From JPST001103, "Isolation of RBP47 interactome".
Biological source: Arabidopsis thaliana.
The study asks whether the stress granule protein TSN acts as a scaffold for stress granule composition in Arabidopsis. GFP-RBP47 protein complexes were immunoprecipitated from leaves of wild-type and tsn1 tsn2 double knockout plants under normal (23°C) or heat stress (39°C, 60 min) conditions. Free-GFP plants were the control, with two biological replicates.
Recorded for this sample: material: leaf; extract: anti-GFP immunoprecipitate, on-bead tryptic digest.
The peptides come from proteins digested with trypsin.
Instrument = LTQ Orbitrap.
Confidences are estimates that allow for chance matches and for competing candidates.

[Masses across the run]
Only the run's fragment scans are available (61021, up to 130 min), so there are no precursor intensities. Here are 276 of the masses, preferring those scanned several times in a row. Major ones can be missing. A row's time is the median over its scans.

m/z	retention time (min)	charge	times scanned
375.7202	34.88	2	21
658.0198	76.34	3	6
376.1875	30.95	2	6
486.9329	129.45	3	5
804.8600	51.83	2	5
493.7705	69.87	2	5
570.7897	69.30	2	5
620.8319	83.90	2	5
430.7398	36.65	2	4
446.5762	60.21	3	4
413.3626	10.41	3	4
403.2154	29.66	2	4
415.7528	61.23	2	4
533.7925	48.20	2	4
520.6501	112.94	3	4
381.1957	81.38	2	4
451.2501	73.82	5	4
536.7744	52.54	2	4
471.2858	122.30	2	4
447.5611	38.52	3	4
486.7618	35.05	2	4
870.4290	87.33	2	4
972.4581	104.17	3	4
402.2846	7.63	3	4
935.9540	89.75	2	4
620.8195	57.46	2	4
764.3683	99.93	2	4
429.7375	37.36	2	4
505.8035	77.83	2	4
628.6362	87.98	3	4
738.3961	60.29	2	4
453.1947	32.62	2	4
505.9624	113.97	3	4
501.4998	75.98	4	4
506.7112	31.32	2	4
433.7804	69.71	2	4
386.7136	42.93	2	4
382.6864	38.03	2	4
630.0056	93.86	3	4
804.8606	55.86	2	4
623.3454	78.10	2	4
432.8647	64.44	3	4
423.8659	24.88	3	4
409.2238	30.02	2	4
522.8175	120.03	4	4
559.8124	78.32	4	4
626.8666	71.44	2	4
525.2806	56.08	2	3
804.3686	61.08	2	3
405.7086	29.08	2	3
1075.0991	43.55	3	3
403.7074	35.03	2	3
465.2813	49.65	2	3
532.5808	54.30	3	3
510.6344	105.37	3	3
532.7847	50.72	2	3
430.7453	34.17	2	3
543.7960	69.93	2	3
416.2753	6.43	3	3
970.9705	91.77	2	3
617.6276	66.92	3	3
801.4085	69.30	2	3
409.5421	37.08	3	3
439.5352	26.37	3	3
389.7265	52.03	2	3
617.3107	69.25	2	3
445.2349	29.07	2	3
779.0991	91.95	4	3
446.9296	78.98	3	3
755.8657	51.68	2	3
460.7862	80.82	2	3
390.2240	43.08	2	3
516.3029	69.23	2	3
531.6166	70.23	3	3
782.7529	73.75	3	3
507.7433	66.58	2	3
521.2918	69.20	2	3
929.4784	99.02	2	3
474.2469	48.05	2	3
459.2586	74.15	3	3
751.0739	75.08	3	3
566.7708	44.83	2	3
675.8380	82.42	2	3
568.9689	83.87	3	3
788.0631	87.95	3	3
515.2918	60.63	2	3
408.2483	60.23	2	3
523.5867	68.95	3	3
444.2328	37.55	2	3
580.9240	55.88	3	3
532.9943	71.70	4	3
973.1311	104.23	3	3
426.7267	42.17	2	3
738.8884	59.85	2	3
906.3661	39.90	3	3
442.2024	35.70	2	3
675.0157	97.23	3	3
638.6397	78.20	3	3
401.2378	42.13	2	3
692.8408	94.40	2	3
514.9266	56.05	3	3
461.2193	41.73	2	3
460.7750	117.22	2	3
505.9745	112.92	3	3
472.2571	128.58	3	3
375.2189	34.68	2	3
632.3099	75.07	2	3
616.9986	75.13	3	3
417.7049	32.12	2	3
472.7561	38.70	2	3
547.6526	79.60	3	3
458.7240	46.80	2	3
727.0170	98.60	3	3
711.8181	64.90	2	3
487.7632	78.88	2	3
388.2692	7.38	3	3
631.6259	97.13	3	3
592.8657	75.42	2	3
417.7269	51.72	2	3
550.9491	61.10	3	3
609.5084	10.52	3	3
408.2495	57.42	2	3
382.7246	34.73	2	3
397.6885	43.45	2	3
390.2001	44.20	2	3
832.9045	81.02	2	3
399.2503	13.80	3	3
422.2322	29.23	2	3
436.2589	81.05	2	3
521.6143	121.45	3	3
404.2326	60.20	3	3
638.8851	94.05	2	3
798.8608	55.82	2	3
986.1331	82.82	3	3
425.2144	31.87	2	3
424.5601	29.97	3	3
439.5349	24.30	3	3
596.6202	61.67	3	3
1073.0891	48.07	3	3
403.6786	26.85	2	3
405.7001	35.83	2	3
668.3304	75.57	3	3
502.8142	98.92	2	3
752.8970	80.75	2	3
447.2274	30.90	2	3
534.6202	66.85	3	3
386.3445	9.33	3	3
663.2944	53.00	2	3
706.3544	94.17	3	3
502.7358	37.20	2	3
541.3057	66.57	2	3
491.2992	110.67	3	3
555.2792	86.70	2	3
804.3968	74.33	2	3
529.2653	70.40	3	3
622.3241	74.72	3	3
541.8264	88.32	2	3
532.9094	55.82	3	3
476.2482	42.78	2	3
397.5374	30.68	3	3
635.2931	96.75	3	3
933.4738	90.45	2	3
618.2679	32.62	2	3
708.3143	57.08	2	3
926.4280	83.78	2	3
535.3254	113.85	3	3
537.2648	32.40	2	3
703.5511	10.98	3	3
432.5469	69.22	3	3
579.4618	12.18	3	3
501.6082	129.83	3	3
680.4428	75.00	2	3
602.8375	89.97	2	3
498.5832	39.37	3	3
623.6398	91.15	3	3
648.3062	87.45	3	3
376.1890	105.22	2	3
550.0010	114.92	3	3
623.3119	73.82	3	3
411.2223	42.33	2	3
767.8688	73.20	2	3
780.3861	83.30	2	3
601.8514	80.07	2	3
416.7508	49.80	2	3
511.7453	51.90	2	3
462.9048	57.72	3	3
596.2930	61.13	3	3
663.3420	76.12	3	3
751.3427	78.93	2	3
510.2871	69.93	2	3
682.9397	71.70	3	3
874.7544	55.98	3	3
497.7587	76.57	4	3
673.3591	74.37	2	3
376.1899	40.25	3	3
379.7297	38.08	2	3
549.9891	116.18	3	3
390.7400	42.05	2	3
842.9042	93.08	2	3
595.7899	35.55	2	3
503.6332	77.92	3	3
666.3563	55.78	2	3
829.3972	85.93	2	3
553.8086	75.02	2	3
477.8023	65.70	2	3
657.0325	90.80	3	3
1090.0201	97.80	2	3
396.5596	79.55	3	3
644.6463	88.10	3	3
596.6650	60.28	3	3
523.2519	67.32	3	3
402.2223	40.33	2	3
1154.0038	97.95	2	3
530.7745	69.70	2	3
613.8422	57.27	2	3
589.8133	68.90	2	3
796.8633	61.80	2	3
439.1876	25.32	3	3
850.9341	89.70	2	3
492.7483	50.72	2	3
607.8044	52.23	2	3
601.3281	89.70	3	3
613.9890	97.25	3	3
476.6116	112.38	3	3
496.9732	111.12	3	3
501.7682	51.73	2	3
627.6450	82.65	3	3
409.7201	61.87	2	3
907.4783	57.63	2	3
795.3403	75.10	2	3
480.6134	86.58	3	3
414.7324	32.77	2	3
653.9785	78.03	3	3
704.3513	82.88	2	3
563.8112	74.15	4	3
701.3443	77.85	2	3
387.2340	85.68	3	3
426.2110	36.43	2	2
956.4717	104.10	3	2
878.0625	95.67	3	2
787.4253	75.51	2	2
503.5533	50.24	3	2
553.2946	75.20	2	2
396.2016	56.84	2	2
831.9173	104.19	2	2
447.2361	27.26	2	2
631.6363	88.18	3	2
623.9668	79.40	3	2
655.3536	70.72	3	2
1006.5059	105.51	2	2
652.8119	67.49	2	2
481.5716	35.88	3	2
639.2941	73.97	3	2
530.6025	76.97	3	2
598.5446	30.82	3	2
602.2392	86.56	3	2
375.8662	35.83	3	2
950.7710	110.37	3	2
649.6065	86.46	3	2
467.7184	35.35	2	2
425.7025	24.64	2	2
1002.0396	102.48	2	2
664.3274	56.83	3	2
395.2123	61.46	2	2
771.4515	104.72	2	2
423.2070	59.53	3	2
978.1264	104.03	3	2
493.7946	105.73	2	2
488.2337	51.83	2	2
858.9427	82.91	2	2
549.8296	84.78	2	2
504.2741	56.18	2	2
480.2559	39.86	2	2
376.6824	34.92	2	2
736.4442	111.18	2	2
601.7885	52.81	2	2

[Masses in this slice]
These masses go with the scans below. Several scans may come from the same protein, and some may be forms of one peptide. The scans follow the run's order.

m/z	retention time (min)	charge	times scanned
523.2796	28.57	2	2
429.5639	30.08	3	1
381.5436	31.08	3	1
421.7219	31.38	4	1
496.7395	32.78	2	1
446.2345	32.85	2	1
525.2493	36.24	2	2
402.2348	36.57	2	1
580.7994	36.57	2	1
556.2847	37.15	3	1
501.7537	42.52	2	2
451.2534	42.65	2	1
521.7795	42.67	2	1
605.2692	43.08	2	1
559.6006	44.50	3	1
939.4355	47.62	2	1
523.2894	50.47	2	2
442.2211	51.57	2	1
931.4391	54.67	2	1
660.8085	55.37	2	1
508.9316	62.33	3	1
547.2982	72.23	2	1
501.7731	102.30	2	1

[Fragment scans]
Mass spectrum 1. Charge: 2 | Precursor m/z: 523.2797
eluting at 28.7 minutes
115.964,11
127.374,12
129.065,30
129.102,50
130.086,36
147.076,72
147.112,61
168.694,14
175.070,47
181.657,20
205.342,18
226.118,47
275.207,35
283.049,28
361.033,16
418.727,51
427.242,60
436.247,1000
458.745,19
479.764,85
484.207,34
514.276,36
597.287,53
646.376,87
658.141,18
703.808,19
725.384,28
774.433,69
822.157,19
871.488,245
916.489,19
Peak labels: 147.11 (y1 +K), 275.21 (y2 +K), 646.38 (y5 +EEI), 774.43 (y6 +Q), 871.49 (y7 +P), 436.25 (y7(2+)), 479.76 (y8(2+) +S), 175.07 (b2 +SS), 129.10 (y1-18), 130.09 (y1-17), 427.24 (y7-18(2+)), 147.08 (a2), 514.28 (p-18(2+)), 226.12 (internal-PQ), 597.29 (internal-PQEEI), 725.38 (internal-PQEEIK)
Candidate peptides:
1. SSPQEEIKK - 99%
Protein: SH3 domain-containing protein 1 (SH3P1, Q9C865)

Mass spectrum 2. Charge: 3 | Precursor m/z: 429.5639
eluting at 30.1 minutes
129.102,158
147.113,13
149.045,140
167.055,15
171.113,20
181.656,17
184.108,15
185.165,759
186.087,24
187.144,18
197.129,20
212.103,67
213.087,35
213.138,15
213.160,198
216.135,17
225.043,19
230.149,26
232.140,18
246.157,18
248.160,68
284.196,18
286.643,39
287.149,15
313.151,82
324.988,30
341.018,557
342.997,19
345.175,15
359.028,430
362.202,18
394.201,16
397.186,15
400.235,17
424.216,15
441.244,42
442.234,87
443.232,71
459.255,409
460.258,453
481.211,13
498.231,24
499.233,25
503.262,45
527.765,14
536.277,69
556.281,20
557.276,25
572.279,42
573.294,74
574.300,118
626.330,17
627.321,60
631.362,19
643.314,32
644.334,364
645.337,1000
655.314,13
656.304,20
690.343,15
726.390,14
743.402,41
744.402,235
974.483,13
Peak labels: 147.11 (y1 +K), 503.26 (y4 +PMQ), 631.36 (y5 +K), 974.48 (y8 +DVE), 536.28 (y9(2+) +P), 216.14 (b2 +SK), 441.24 (b8(2+)), 129.10 (y1-18), 527.77 (y9-17(2+))
Candidate peptides:
1. SKPDVEKPMQK - 90%
Protein: Ribosomal protein L1p/L10e family (T20N10_10, Q9LXT5)

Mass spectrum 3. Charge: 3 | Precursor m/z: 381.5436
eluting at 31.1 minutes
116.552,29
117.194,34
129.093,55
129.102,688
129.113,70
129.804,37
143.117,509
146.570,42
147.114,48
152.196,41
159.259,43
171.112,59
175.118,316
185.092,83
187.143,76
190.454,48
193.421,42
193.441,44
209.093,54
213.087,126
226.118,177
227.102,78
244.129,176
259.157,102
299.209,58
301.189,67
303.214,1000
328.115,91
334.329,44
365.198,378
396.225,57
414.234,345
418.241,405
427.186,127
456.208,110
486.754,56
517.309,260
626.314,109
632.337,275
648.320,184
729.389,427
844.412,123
Peak labels: 175.12 (y1 +R), 303.21 (y2 +K), 418.24 (y3 +D), 517.31 (y4 +V), 259.16 (y4(2+)), 632.34 (y5 +D), 729.39 (y6 +P), 365.20 (y6(2+)), 844.41 (y7 +D), 486.75 (y8(2+) +K), 171.11 (b2 +GL), 299.21 (b3 +K), 414.23 (b4 +D), 626.31 (b6 +PD), 396.23 (b4-18), 143.12 (a2), 185.09 (internal-DP-28), 213.09 (internal-DP), 244.13 (internal-KD), 328.12 (internal-DPD), 456.21 (internal-KDPD), 129.11 (R immonium)
Candidate peptides:
1. GLKDPDVDKR - 99%
Protein: Protein ILITYHIA (ILA, F4I893)

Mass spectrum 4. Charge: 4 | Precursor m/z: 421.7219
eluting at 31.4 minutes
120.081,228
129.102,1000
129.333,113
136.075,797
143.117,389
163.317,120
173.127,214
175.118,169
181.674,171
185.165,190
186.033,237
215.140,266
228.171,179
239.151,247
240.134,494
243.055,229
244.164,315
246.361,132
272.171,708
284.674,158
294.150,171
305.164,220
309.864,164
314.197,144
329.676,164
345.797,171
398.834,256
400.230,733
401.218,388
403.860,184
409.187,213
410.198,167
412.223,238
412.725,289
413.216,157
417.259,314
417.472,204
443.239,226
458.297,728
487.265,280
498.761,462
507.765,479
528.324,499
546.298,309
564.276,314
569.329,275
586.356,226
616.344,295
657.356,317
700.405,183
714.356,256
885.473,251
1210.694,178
Peak labels: 175.12 (y1 +R), 272.17 (y2 +P), 400.23 (y3 +Q), 528.32 (y4 +K), 314.20 (y5(2+) +V), 885.47 (y7 +EE), 443.24 (y7(2+)), 507.77 (y8(2+) +E), 714.36 (y12(2+)), 498.76 (y8-18(2+)), 239.15 (b2-18), 240.13 (b2-17), 120.08 (b2-18(2+))
Candidate peptides:
1. QKPNTTEEEVKQPR - 99%
Protein: Expressed protein (At2g15270, Q9SHU9)

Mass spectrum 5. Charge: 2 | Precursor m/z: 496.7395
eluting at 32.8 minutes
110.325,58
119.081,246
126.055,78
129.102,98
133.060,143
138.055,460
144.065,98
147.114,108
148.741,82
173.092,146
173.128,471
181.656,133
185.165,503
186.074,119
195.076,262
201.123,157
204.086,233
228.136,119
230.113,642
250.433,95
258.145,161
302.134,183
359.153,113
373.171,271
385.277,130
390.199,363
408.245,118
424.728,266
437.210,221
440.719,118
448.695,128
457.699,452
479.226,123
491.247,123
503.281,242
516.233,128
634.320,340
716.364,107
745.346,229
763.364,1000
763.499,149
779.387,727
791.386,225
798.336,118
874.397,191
Peak labels: 147.11 (y1 +K), 390.20 (y3 +NE), 503.28 (y4 +I), 634.32 (y5 +M), 763.36 (y6 +E), 230.11 (b2 +TQ), 359.15 (b3 +E), 129.10 (y1-18), 258.15 (y2-18), 373.17 (y3-17), 745.35 (y6-18), 874.40 (y7-17), 437.21 (y7-18(2+))
Candidate peptides:
1. TQEMINEK - 99%
Protein: hypothetical protein (AT9943_LOCUS19392, A0A7G2FBI3)

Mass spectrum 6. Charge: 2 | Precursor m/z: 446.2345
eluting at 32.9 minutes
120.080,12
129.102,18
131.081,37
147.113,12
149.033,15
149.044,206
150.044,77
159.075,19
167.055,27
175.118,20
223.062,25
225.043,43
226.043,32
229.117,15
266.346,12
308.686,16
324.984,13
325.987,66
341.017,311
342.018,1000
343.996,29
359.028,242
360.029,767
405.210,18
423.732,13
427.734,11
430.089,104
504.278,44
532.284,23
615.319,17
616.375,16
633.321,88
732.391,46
Peak labels: 175.12 (y1 +R), 405.21 (y3 +TE), 504.28 (y4 +V), 633.32 (y5 +E), 732.39 (y6 +V), 159.08 (b2 +SA), 131.08 (a2)
Candidate peptides:
1. SAVEVTER at M+1 - 90%
Protein: Interactor of constitutive active ROPs 2, chloroplastic (ICR2, Q9ZQC5)

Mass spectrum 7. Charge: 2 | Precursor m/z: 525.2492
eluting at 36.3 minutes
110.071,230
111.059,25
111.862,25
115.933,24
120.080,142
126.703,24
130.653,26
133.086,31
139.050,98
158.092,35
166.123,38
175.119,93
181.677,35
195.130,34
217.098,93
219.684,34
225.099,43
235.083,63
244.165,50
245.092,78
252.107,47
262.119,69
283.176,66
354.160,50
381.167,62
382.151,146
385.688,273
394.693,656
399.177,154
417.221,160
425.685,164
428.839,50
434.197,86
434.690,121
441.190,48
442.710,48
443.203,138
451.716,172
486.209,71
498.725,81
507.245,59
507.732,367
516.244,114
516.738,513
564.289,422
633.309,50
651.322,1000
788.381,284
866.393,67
Peak labels: 175.12 (y1 +R), 417.22 (y4 +GNA), 564.29 (y5 +F), 651.32 (y6 +S), 788.38 (y7 +H), 394.69 (y7(2+)), 451.72 (y8(2+) +N), 262.12 (b2 +FN), 399.18 (b3 +H), 486.21 (b4 +S), 158.09 (y1-17), 633.31 (y6-18), 385.69 (y7-18(2+)), 442.71 (y8-18(2+)), 443.20 (y8-17(2+)), 245.09 (b2-17), 381.17 (b3-18), 382.15 (b3-17), 516.24 (p-18(2+)), 516.74 (p-17(2+)), 225.10 (internal-HS), 252.11 (internal-NH), 110.07 (H immonium), 120.08 (F immonium)
Candidate peptides:
1. FNHSFGNAR - 99%
Protein: Small ribosomal subunit protein bTHXc (RPS31, O80439)

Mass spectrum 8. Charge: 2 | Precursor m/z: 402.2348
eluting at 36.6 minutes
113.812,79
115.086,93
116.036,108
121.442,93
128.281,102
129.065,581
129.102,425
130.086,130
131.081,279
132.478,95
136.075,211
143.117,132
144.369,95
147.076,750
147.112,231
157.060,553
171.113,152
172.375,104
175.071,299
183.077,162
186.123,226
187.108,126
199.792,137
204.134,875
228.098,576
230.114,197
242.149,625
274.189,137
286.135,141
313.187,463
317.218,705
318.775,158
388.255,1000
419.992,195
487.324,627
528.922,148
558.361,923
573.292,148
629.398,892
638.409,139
Peak labels: 147.11 (y1 +K), 204.13 (y2 +G), 317.22 (y3 +L), 388.26 (y4 +A), 487.32 (y5 +V), 558.36 (y6 +A), 629.40 (y7 +A), 175.07 (b2 +SS), 129.10 (y1-18), 130.09 (y1-17), 186.12 (y2-18), 187.11 (y2-17), 157.06 (b2-18), 228.10 (b3-18), 147.08 (a2), 143.12 (internal-AV-28), 171.11 (internal-AV), 230.11 (internal-SAA), 242.15 (internal-AAV), 313.19 (internal-AAVA)
Candidate peptides:
1. SSAAVALGK - 99%
Protein: Protein ILITYHIA (ILA, F4I893)

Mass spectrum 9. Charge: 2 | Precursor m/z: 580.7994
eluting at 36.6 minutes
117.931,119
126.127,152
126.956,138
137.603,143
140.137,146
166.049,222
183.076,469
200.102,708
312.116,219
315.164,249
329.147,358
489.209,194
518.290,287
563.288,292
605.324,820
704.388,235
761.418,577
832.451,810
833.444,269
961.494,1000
Peak labels: 518.29 (y5), 605.32 (y6 +S), 704.39 (y7 +V), 761.42 (y8 +G), 832.45 (y9 +A), 961.49 (y10 +E), 200.10 (b2 +AQ), 329.15 (b3 +E), 183.08 (b2-17), 312.12 (b3-17), 315.16 (internal-LNS)
Candidate peptides:
1. AQEAGVSGLNSK - 99%
Protein: hypothetical protein (At1g73940, A0A178W7B5)

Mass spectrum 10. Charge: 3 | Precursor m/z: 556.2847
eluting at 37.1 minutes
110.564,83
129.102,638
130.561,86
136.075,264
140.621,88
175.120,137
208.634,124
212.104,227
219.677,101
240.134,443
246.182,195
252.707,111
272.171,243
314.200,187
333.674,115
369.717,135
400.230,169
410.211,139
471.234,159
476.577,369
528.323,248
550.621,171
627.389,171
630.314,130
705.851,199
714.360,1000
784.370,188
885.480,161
Against scan 4, the neutral mass is about 17.03 Da lighter. Recurring here: that scan's y1, y2, y3, y4, y5(2+), y7 and y12(2+).
Peak labels: 175.12 (y1 +R), 272.17 (y2 +P), 400.23 (y3 +Q), 528.32 (y4 +K), 627.39 (y5 +V), 314.20 (y5(2+)), 885.48 (y7 +EE), 714.36 (y12(2+)), 476.58 (y12(3+)), 240.13 (b2 +[-17.0265]-QK), 369.72 (y6-18(2+)), 705.85 (y12-17(2+)), 212.10 (internal-PN)
Candidate peptides:
1. [-17.0265]-QKPNTTEEEVKQPR - 99%
Protein: Expressed protein (At2g15270, Q9SHU9)

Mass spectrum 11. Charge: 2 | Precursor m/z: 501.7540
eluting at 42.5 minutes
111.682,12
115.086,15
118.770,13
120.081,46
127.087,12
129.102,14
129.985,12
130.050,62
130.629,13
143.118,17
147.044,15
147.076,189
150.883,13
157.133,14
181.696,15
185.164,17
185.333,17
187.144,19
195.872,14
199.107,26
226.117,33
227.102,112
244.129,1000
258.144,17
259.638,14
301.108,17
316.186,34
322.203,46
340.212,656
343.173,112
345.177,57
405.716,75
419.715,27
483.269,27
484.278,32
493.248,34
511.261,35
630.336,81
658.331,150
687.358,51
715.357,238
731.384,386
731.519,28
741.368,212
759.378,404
Peak labels: 147.08 (y1 +Q), 244.13 (y2 +P), 345.18 (y3 +T), 343.17 (b3 +GER), 511.26 (b5 +PA), 658.33 (b6 +F), 759.38 (b7 +T), 130.05 (y1-17), 226.12 (y2-18), 227.10 (y2-17), 741.37 (b7-18), 419.72 (b8-18(2+)), 483.27 (a5), 630.34 (a6), 731.38 (a7), 199.11 (internal-TP), 120.08 (F immonium)
Candidate peptides:
1. GERPAFTPQ - 99%
Protein: Nucleolin 1 (NUCL1, Q9FVQ1)

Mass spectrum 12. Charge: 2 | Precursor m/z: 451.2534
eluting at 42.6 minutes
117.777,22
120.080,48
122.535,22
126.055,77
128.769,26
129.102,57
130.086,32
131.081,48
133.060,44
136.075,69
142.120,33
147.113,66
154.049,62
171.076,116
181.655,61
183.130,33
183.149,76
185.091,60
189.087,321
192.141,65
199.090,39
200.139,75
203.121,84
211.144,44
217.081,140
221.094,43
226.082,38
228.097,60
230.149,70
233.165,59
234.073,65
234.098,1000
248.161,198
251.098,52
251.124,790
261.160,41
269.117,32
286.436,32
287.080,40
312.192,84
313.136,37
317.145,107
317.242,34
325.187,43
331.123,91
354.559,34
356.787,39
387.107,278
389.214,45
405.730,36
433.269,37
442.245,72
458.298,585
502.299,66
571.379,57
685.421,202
Peak labels: 147.11 (y1 +K), 248.16 (y2 +T), 458.30 (y4 +PI), 571.38 (y5 +I), 685.42 (y6 +N), 217.08 (b2 +SE), 331.12 (b3 +N), 129.10 (y1-18), 130.09 (y1-17), 230.15 (y2-18), 189.09 (a2), 442.25 (p-18(2+)), 312.19 (internal-PIT), 325.19 (internal-NIP)
Candidate peptides:
1. SENIPITK - 98%
Protein: Ribosomal protein L1p/L10e family (T20N10_10, Q9LXT5)

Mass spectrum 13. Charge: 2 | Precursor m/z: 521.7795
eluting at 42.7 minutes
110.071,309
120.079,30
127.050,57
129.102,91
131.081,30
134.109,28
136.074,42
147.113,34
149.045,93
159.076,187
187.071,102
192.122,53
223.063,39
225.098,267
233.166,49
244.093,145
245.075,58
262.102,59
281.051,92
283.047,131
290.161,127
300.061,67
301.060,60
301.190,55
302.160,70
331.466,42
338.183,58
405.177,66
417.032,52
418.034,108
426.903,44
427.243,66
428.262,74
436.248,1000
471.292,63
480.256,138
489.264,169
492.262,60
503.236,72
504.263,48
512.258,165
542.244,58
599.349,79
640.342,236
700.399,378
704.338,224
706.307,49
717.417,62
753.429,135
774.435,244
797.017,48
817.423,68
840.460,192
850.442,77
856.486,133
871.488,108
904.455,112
Peak labels: 147.11 (y1 +K), 301.19 (y3 +GP), 471.29 (y5 +GL), 599.35 (y6 +Q), 700.40 (y7 +T), 856.49 (y9 +GV), 187.07 (b2 +DA), 244.09 (b3 +G), 129.10 (y1-18), 159.08 (a2)
Candidate peptides:
1. DAGVTQGLGPK - 99%
Protein: Uncharacterized protein F15D2.11 (F15D2.11, Q9C7P8)

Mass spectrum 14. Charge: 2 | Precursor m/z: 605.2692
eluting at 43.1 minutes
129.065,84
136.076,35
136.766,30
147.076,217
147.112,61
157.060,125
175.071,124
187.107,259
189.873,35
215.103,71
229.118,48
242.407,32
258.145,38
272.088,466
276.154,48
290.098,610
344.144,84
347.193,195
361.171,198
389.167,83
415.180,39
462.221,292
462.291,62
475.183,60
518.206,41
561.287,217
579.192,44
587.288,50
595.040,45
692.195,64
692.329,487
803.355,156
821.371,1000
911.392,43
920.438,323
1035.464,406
Peak labels: 147.11 (y1 +K), 276.15 (y2 +E), 347.19 (y3 +A), 462.22 (y4 +D), 561.29 (y5 +V), 692.33 (y6 +M), 821.37 (y7 +E), 920.44 (y8 +V), 1035.46 (y9 +D), 175.07 (b2 +SS), 290.10 (b3 +D), 389.17 (b4 +V), 518.21 (b5 +E), 258.15 (y2-18), 803.36 (y7-18), 157.06 (b2-18), 272.09 (b3-18), 147.08 (a2), 361.17 (a4), 187.11 (internal-DV-28), 215.10 (internal-DV), 229.12 (internal-VE), 344.14 (internal-DVE), 415.18 (internal-VDAE), 475.18 (internal-DVEM)
Candidate peptides:
1. SSDVEMVDAEK - 99%
Protein: Nucleolin 1 (NUCL1, Q9FVQ1)

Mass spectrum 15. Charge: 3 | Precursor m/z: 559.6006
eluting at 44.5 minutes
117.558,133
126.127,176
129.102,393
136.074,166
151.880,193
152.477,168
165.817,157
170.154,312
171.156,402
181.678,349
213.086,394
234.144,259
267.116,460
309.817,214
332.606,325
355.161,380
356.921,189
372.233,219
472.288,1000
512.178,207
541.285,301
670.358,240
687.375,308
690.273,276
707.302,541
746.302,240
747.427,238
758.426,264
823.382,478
Peak labels: 472.29 (y4), 687.38 (y6 +NT), 758.43 (y7 +A), 707.30 (b6), 670.36 (y6-17), 690.27 (b6-17), 136.07 (Y immonium)
Candidate peptides:
1. KYGDENPDANTPLSR - 90%
Protein: SH3 domain-containing protein 1 (SH3P1, Q9C865)

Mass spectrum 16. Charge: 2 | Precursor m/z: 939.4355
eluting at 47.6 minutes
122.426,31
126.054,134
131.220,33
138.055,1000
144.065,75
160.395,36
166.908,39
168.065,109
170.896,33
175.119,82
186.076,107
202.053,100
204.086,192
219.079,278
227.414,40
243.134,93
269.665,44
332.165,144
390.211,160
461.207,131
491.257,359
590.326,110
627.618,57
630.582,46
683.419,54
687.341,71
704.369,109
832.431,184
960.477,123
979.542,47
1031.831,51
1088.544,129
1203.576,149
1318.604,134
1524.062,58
Peak labels: 175.12 (y1 +R), 390.21 (y3 +SQ), 491.26 (y4 +T), 590.33 (y5 +V), 704.37 (y6 +N), 832.43 (y7 +Q), 960.48 (y8 +Q), 1088.54 (y9 +Q), 1203.58 (y10 +D), 1318.60 (y11 +D), 219.08 (b2 +AM[+15.9949]), 332.17 (b3 +L), 461.21 (b4 +E), 687.34 (y6-17), 243.13 (internal-LE)
Candidate peptides:
1. AM[+15.9949]LEVDDQQQNVTSQR - 99%
Protein: SH3 domain-containing protein 1 (SH3P1, Q9C865)

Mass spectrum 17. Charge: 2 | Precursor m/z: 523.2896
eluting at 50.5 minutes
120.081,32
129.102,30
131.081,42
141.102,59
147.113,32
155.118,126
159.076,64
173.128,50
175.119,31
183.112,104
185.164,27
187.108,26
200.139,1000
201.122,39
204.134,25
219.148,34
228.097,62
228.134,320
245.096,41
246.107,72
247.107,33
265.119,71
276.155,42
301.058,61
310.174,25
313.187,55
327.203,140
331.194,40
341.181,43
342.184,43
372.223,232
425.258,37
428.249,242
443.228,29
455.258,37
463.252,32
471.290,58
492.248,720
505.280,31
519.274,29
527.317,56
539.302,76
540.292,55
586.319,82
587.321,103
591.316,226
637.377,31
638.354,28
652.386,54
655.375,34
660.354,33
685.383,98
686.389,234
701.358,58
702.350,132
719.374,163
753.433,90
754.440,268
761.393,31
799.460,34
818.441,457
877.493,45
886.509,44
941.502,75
Peak labels: 147.11 (y1 +K), 492.25 (y4 +PM[+15.9949]T), 591.32 (y5 +V), 719.37 (y6 +Q), 818.44 (y7 +V), 228.13 (b2 +NI), 327.20 (b3 +V), 455.26 (b4 +Q), 129.10 (y1-18), 331.19 (y3-64), 428.25 (y4-64), 527.32 (y5-64), 655.38 (y6-64), 701.36 (y6-18), 702.35 (y6-17), 754.44 (y7-64), 310.17 (b3-17), 200.14 (a2), 245.10 (internal-PM[+15.9949])
Candidate peptides:
1. NIVQVPM[+15.9949]TK - 99%
Protein: Small ribosomal subunit protein uS5c (rps5, P93014)
Another precursor seems to contribute: TGSIVDVPAGK, 2+, precursor 522.29. Ions: 159.08 (b2), 204.13 (y2), 246.11 (b3), 372.22 (y4), 471.29 (y5), 586.32 (y6), 685.38 (y7)

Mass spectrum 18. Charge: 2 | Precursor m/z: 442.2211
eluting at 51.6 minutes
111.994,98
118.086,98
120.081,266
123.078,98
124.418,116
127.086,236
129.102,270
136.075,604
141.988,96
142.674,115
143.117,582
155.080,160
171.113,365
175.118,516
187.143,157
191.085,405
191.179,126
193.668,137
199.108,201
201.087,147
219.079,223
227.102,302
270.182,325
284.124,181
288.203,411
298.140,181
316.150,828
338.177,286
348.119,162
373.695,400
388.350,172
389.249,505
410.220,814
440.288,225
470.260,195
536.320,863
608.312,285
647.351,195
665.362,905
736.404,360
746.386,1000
Peak labels: 175.12 (y1 +R), 288.20 (y2 +I), 389.25 (y3 +T), 536.32 (y4 +F), 665.36 (y5 +E), 736.40 (y6 +A), 219.08 (b2 +M[+15.9949]A), 348.12 (b3 +E), 647.35 (y5-18), 155.08 (b2-64), 284.12 (b3-64), 191.09 (a2), 410.22 (p-64(2+)), 120.08 (F immonium)
Candidate peptides:
1. M[+15.9949]AEFTIR - 99%
Protein: Expressed protein (At2g15270, Q9SHU9)

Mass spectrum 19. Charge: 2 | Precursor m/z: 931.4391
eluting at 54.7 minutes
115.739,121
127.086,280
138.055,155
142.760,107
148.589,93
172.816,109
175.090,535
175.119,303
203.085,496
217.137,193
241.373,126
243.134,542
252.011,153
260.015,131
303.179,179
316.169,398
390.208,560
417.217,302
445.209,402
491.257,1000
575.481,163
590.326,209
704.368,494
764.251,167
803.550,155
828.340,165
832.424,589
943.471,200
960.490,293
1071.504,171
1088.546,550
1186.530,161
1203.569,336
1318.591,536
Relative to scan 16, the neutral mass is about 15.99 Da lighter. Recurring here: scan 16's y4, y5, y6, y7, y8, y9, y10 and y11. Shifted by that mass: that scan's b2 to 203.09, b3 to 316.17, b4 to 445.21.
Peak labels: 175.12 (y1 +R), 303.18 (y2 +Q), 390.21 (y3 +S), 491.26 (y4 +T), 590.33 (y5 +V), 704.37 (y6 +N), 832.42 (y7 +Q), 960.49 (y8 +Q), 1088.55 (y9 +Q), 1203.57 (y10 +D), 1318.59 (y11 +D), 203.09 (b2 +AM), 316.17 (b3 +L), 445.21 (b4 +E), 1071.50 (y9-17), 1186.53 (y10-17), 175.09 (a2), 417.22 (a4), 243.13 (internal-LE)
Candidate peptides:
1. AMLEVDDQQQNVTSQR - 99%
Protein: SH3 domain-containing protein 1 (SH3P1, Q9C865)

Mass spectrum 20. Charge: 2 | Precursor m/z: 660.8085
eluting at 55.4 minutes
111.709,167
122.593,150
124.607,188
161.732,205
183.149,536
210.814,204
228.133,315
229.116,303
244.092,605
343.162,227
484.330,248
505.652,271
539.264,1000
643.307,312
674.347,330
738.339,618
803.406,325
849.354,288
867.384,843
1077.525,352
Peak labels: 738.34 (y6), 867.38 (y7 +E), 1077.53 (y9 +PL), 539.26 (y9(2+)), 244.09 (b2 +EN), 674.35 (y6-64), 229.12 (internal-EV)
Candidate peptides:
1. ENPLETEVM[+15.9949]SR - 90%
Protein: Uncharacterized protein (At1g56660, A0A384KN78)

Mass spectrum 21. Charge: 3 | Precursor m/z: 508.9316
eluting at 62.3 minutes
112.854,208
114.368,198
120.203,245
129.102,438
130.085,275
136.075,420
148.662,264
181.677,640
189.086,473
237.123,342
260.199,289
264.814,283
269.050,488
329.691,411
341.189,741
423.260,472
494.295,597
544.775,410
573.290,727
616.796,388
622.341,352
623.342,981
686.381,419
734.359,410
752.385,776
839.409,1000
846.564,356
Peak labels: 260.20 (y2 +IK), 423.26 (y3 +Y), 494.30 (y4 +A), 623.34 (y5 +E), 752.39 (y6 +E), 839.41 (y7 +S), 573.29 (b5), 686.38 (b6 +I), 129.10 (y1-18), 130.09 (y1-17), 734.36 (y6-18), 136.08 (Y immonium)
Candidate peptides:
1. LKESDISEEAYIK - 99%
Protein: SH3 domain-containing protein 1 (SH3P1, Q9C865)

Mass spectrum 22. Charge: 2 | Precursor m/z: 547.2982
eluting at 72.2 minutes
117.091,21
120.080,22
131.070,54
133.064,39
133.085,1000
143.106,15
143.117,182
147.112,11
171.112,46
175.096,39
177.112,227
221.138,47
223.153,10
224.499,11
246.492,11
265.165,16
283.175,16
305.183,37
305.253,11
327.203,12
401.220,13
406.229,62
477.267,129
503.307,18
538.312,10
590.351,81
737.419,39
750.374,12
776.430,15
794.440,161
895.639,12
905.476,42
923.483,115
Peak labels: 147.11 (y1 +K), 305.18 (y3 +GT), 406.23 (y4 +T), 477.27 (y5 +A), 590.35 (y6 +I), 737.42 (y7 +F), 794.44 (y8 +G), 923.48 (y9 +E), 171.11 (b2 +GL), 776.43 (y8-18), 905.48 (y9-18), 143.12 (a2), 120.08 (F immonium)
Candidate peptides:
1. GLEGFIATGTK - 99%
Protein: SH3 domain-containing protein 1 (SH3P1, Q9C865)

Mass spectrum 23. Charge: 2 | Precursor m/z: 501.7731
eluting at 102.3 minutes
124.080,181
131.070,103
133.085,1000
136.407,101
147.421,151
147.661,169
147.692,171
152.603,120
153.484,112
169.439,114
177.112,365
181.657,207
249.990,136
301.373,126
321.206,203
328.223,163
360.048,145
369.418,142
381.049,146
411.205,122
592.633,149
Peak labels: no ion series assigned
Candidate peptides: no reliable match

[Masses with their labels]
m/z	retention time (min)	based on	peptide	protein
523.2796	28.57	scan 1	SSPQEEIKK	SH3P1
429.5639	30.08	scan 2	SKPDVEKPMQK	Ribosomal protein L1p/L10e family (Q9LXT5)
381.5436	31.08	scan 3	GLKDPDVDKR	ILA
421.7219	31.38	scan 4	QKPNTTEEEVKQPR	Expressed protein (Q9SHU9)
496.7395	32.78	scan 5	TQEMINEK	hypothetical protein (A0A7G2FBI3)
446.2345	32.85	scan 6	SAVEVTER at M+1	ICR2
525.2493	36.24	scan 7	FNHSFGNAR	RPS31
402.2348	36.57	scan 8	SSAAVALGK	ILA
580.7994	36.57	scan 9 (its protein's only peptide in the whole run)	AQEAGVSGLNSK	hypothetical protein (A0A178W7B5) (rests on one peptide)
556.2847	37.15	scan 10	[-17.0265]-QKPNTTEEEVKQPR	Expressed protein (Q9SHU9)
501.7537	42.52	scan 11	GERPAFTPQ	NUCL1
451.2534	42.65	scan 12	SENIPITK	Ribosomal protein L1p/L10e family (Q9LXT5)
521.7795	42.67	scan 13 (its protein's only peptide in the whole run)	DAGVTQGLGPK	F15D2.11 (rests on one peptide)
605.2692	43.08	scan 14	SSDVEMVDAEK	NUCL1
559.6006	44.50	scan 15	KYGDENPDANTPLSR	SH3P1
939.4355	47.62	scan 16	AM[+15.9949]LEVDDQQQNVTSQR	SH3P1
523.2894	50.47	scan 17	NIVQVPM[+15.9949]TK	rps5
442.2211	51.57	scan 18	M[+15.9949]AEFTIR	Expressed protein (Q9SHU9)
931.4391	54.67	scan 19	AMLEVDDQQQNVTSQR	SH3P1
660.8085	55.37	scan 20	ENPLETEVM[+15.9949]SR	Uncharacterized protein (A0A384KN78)
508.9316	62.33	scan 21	LKESDISEEAYIK	SH3P1
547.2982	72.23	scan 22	GLEGFIATGTK	SH3P1
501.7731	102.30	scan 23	unlabelled	-

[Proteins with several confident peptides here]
- Scans 1, 15, 16, 19, 21 and 22: 5 peptides of SH3 domain-containing protein 1 (SH3P1, Q9C865). These scans cover residues 67-77, 91-105, 176-188, 213-228 and 341-349 of its 439 residues.
- Scans 2 and 12: 2 peptides of Ribosomal protein L1p/L10e family (T20N10_10, Q9LXT5). These scans cover residues 117-124 and 388-398 of its 446 residues.
- Scans 3 and 8: 2 peptides of Protein ILITYHIA (ILA, F4I893). These scans cover residues 1999-2008 and 2399-2407 of its 2696 residues.
- Scans 4, 10 and 18: 2 peptides of Expressed protein (At2g15270, Q9SHU9). These scans cover residues 109-115 and 146-159 of its 194 residues.
- Scans 11 and 14: 2 peptides of Nucleolin 1 (NUCL1, Q9FVQ1). These scans cover residues 269-279 and 379-387 of its 557 residues.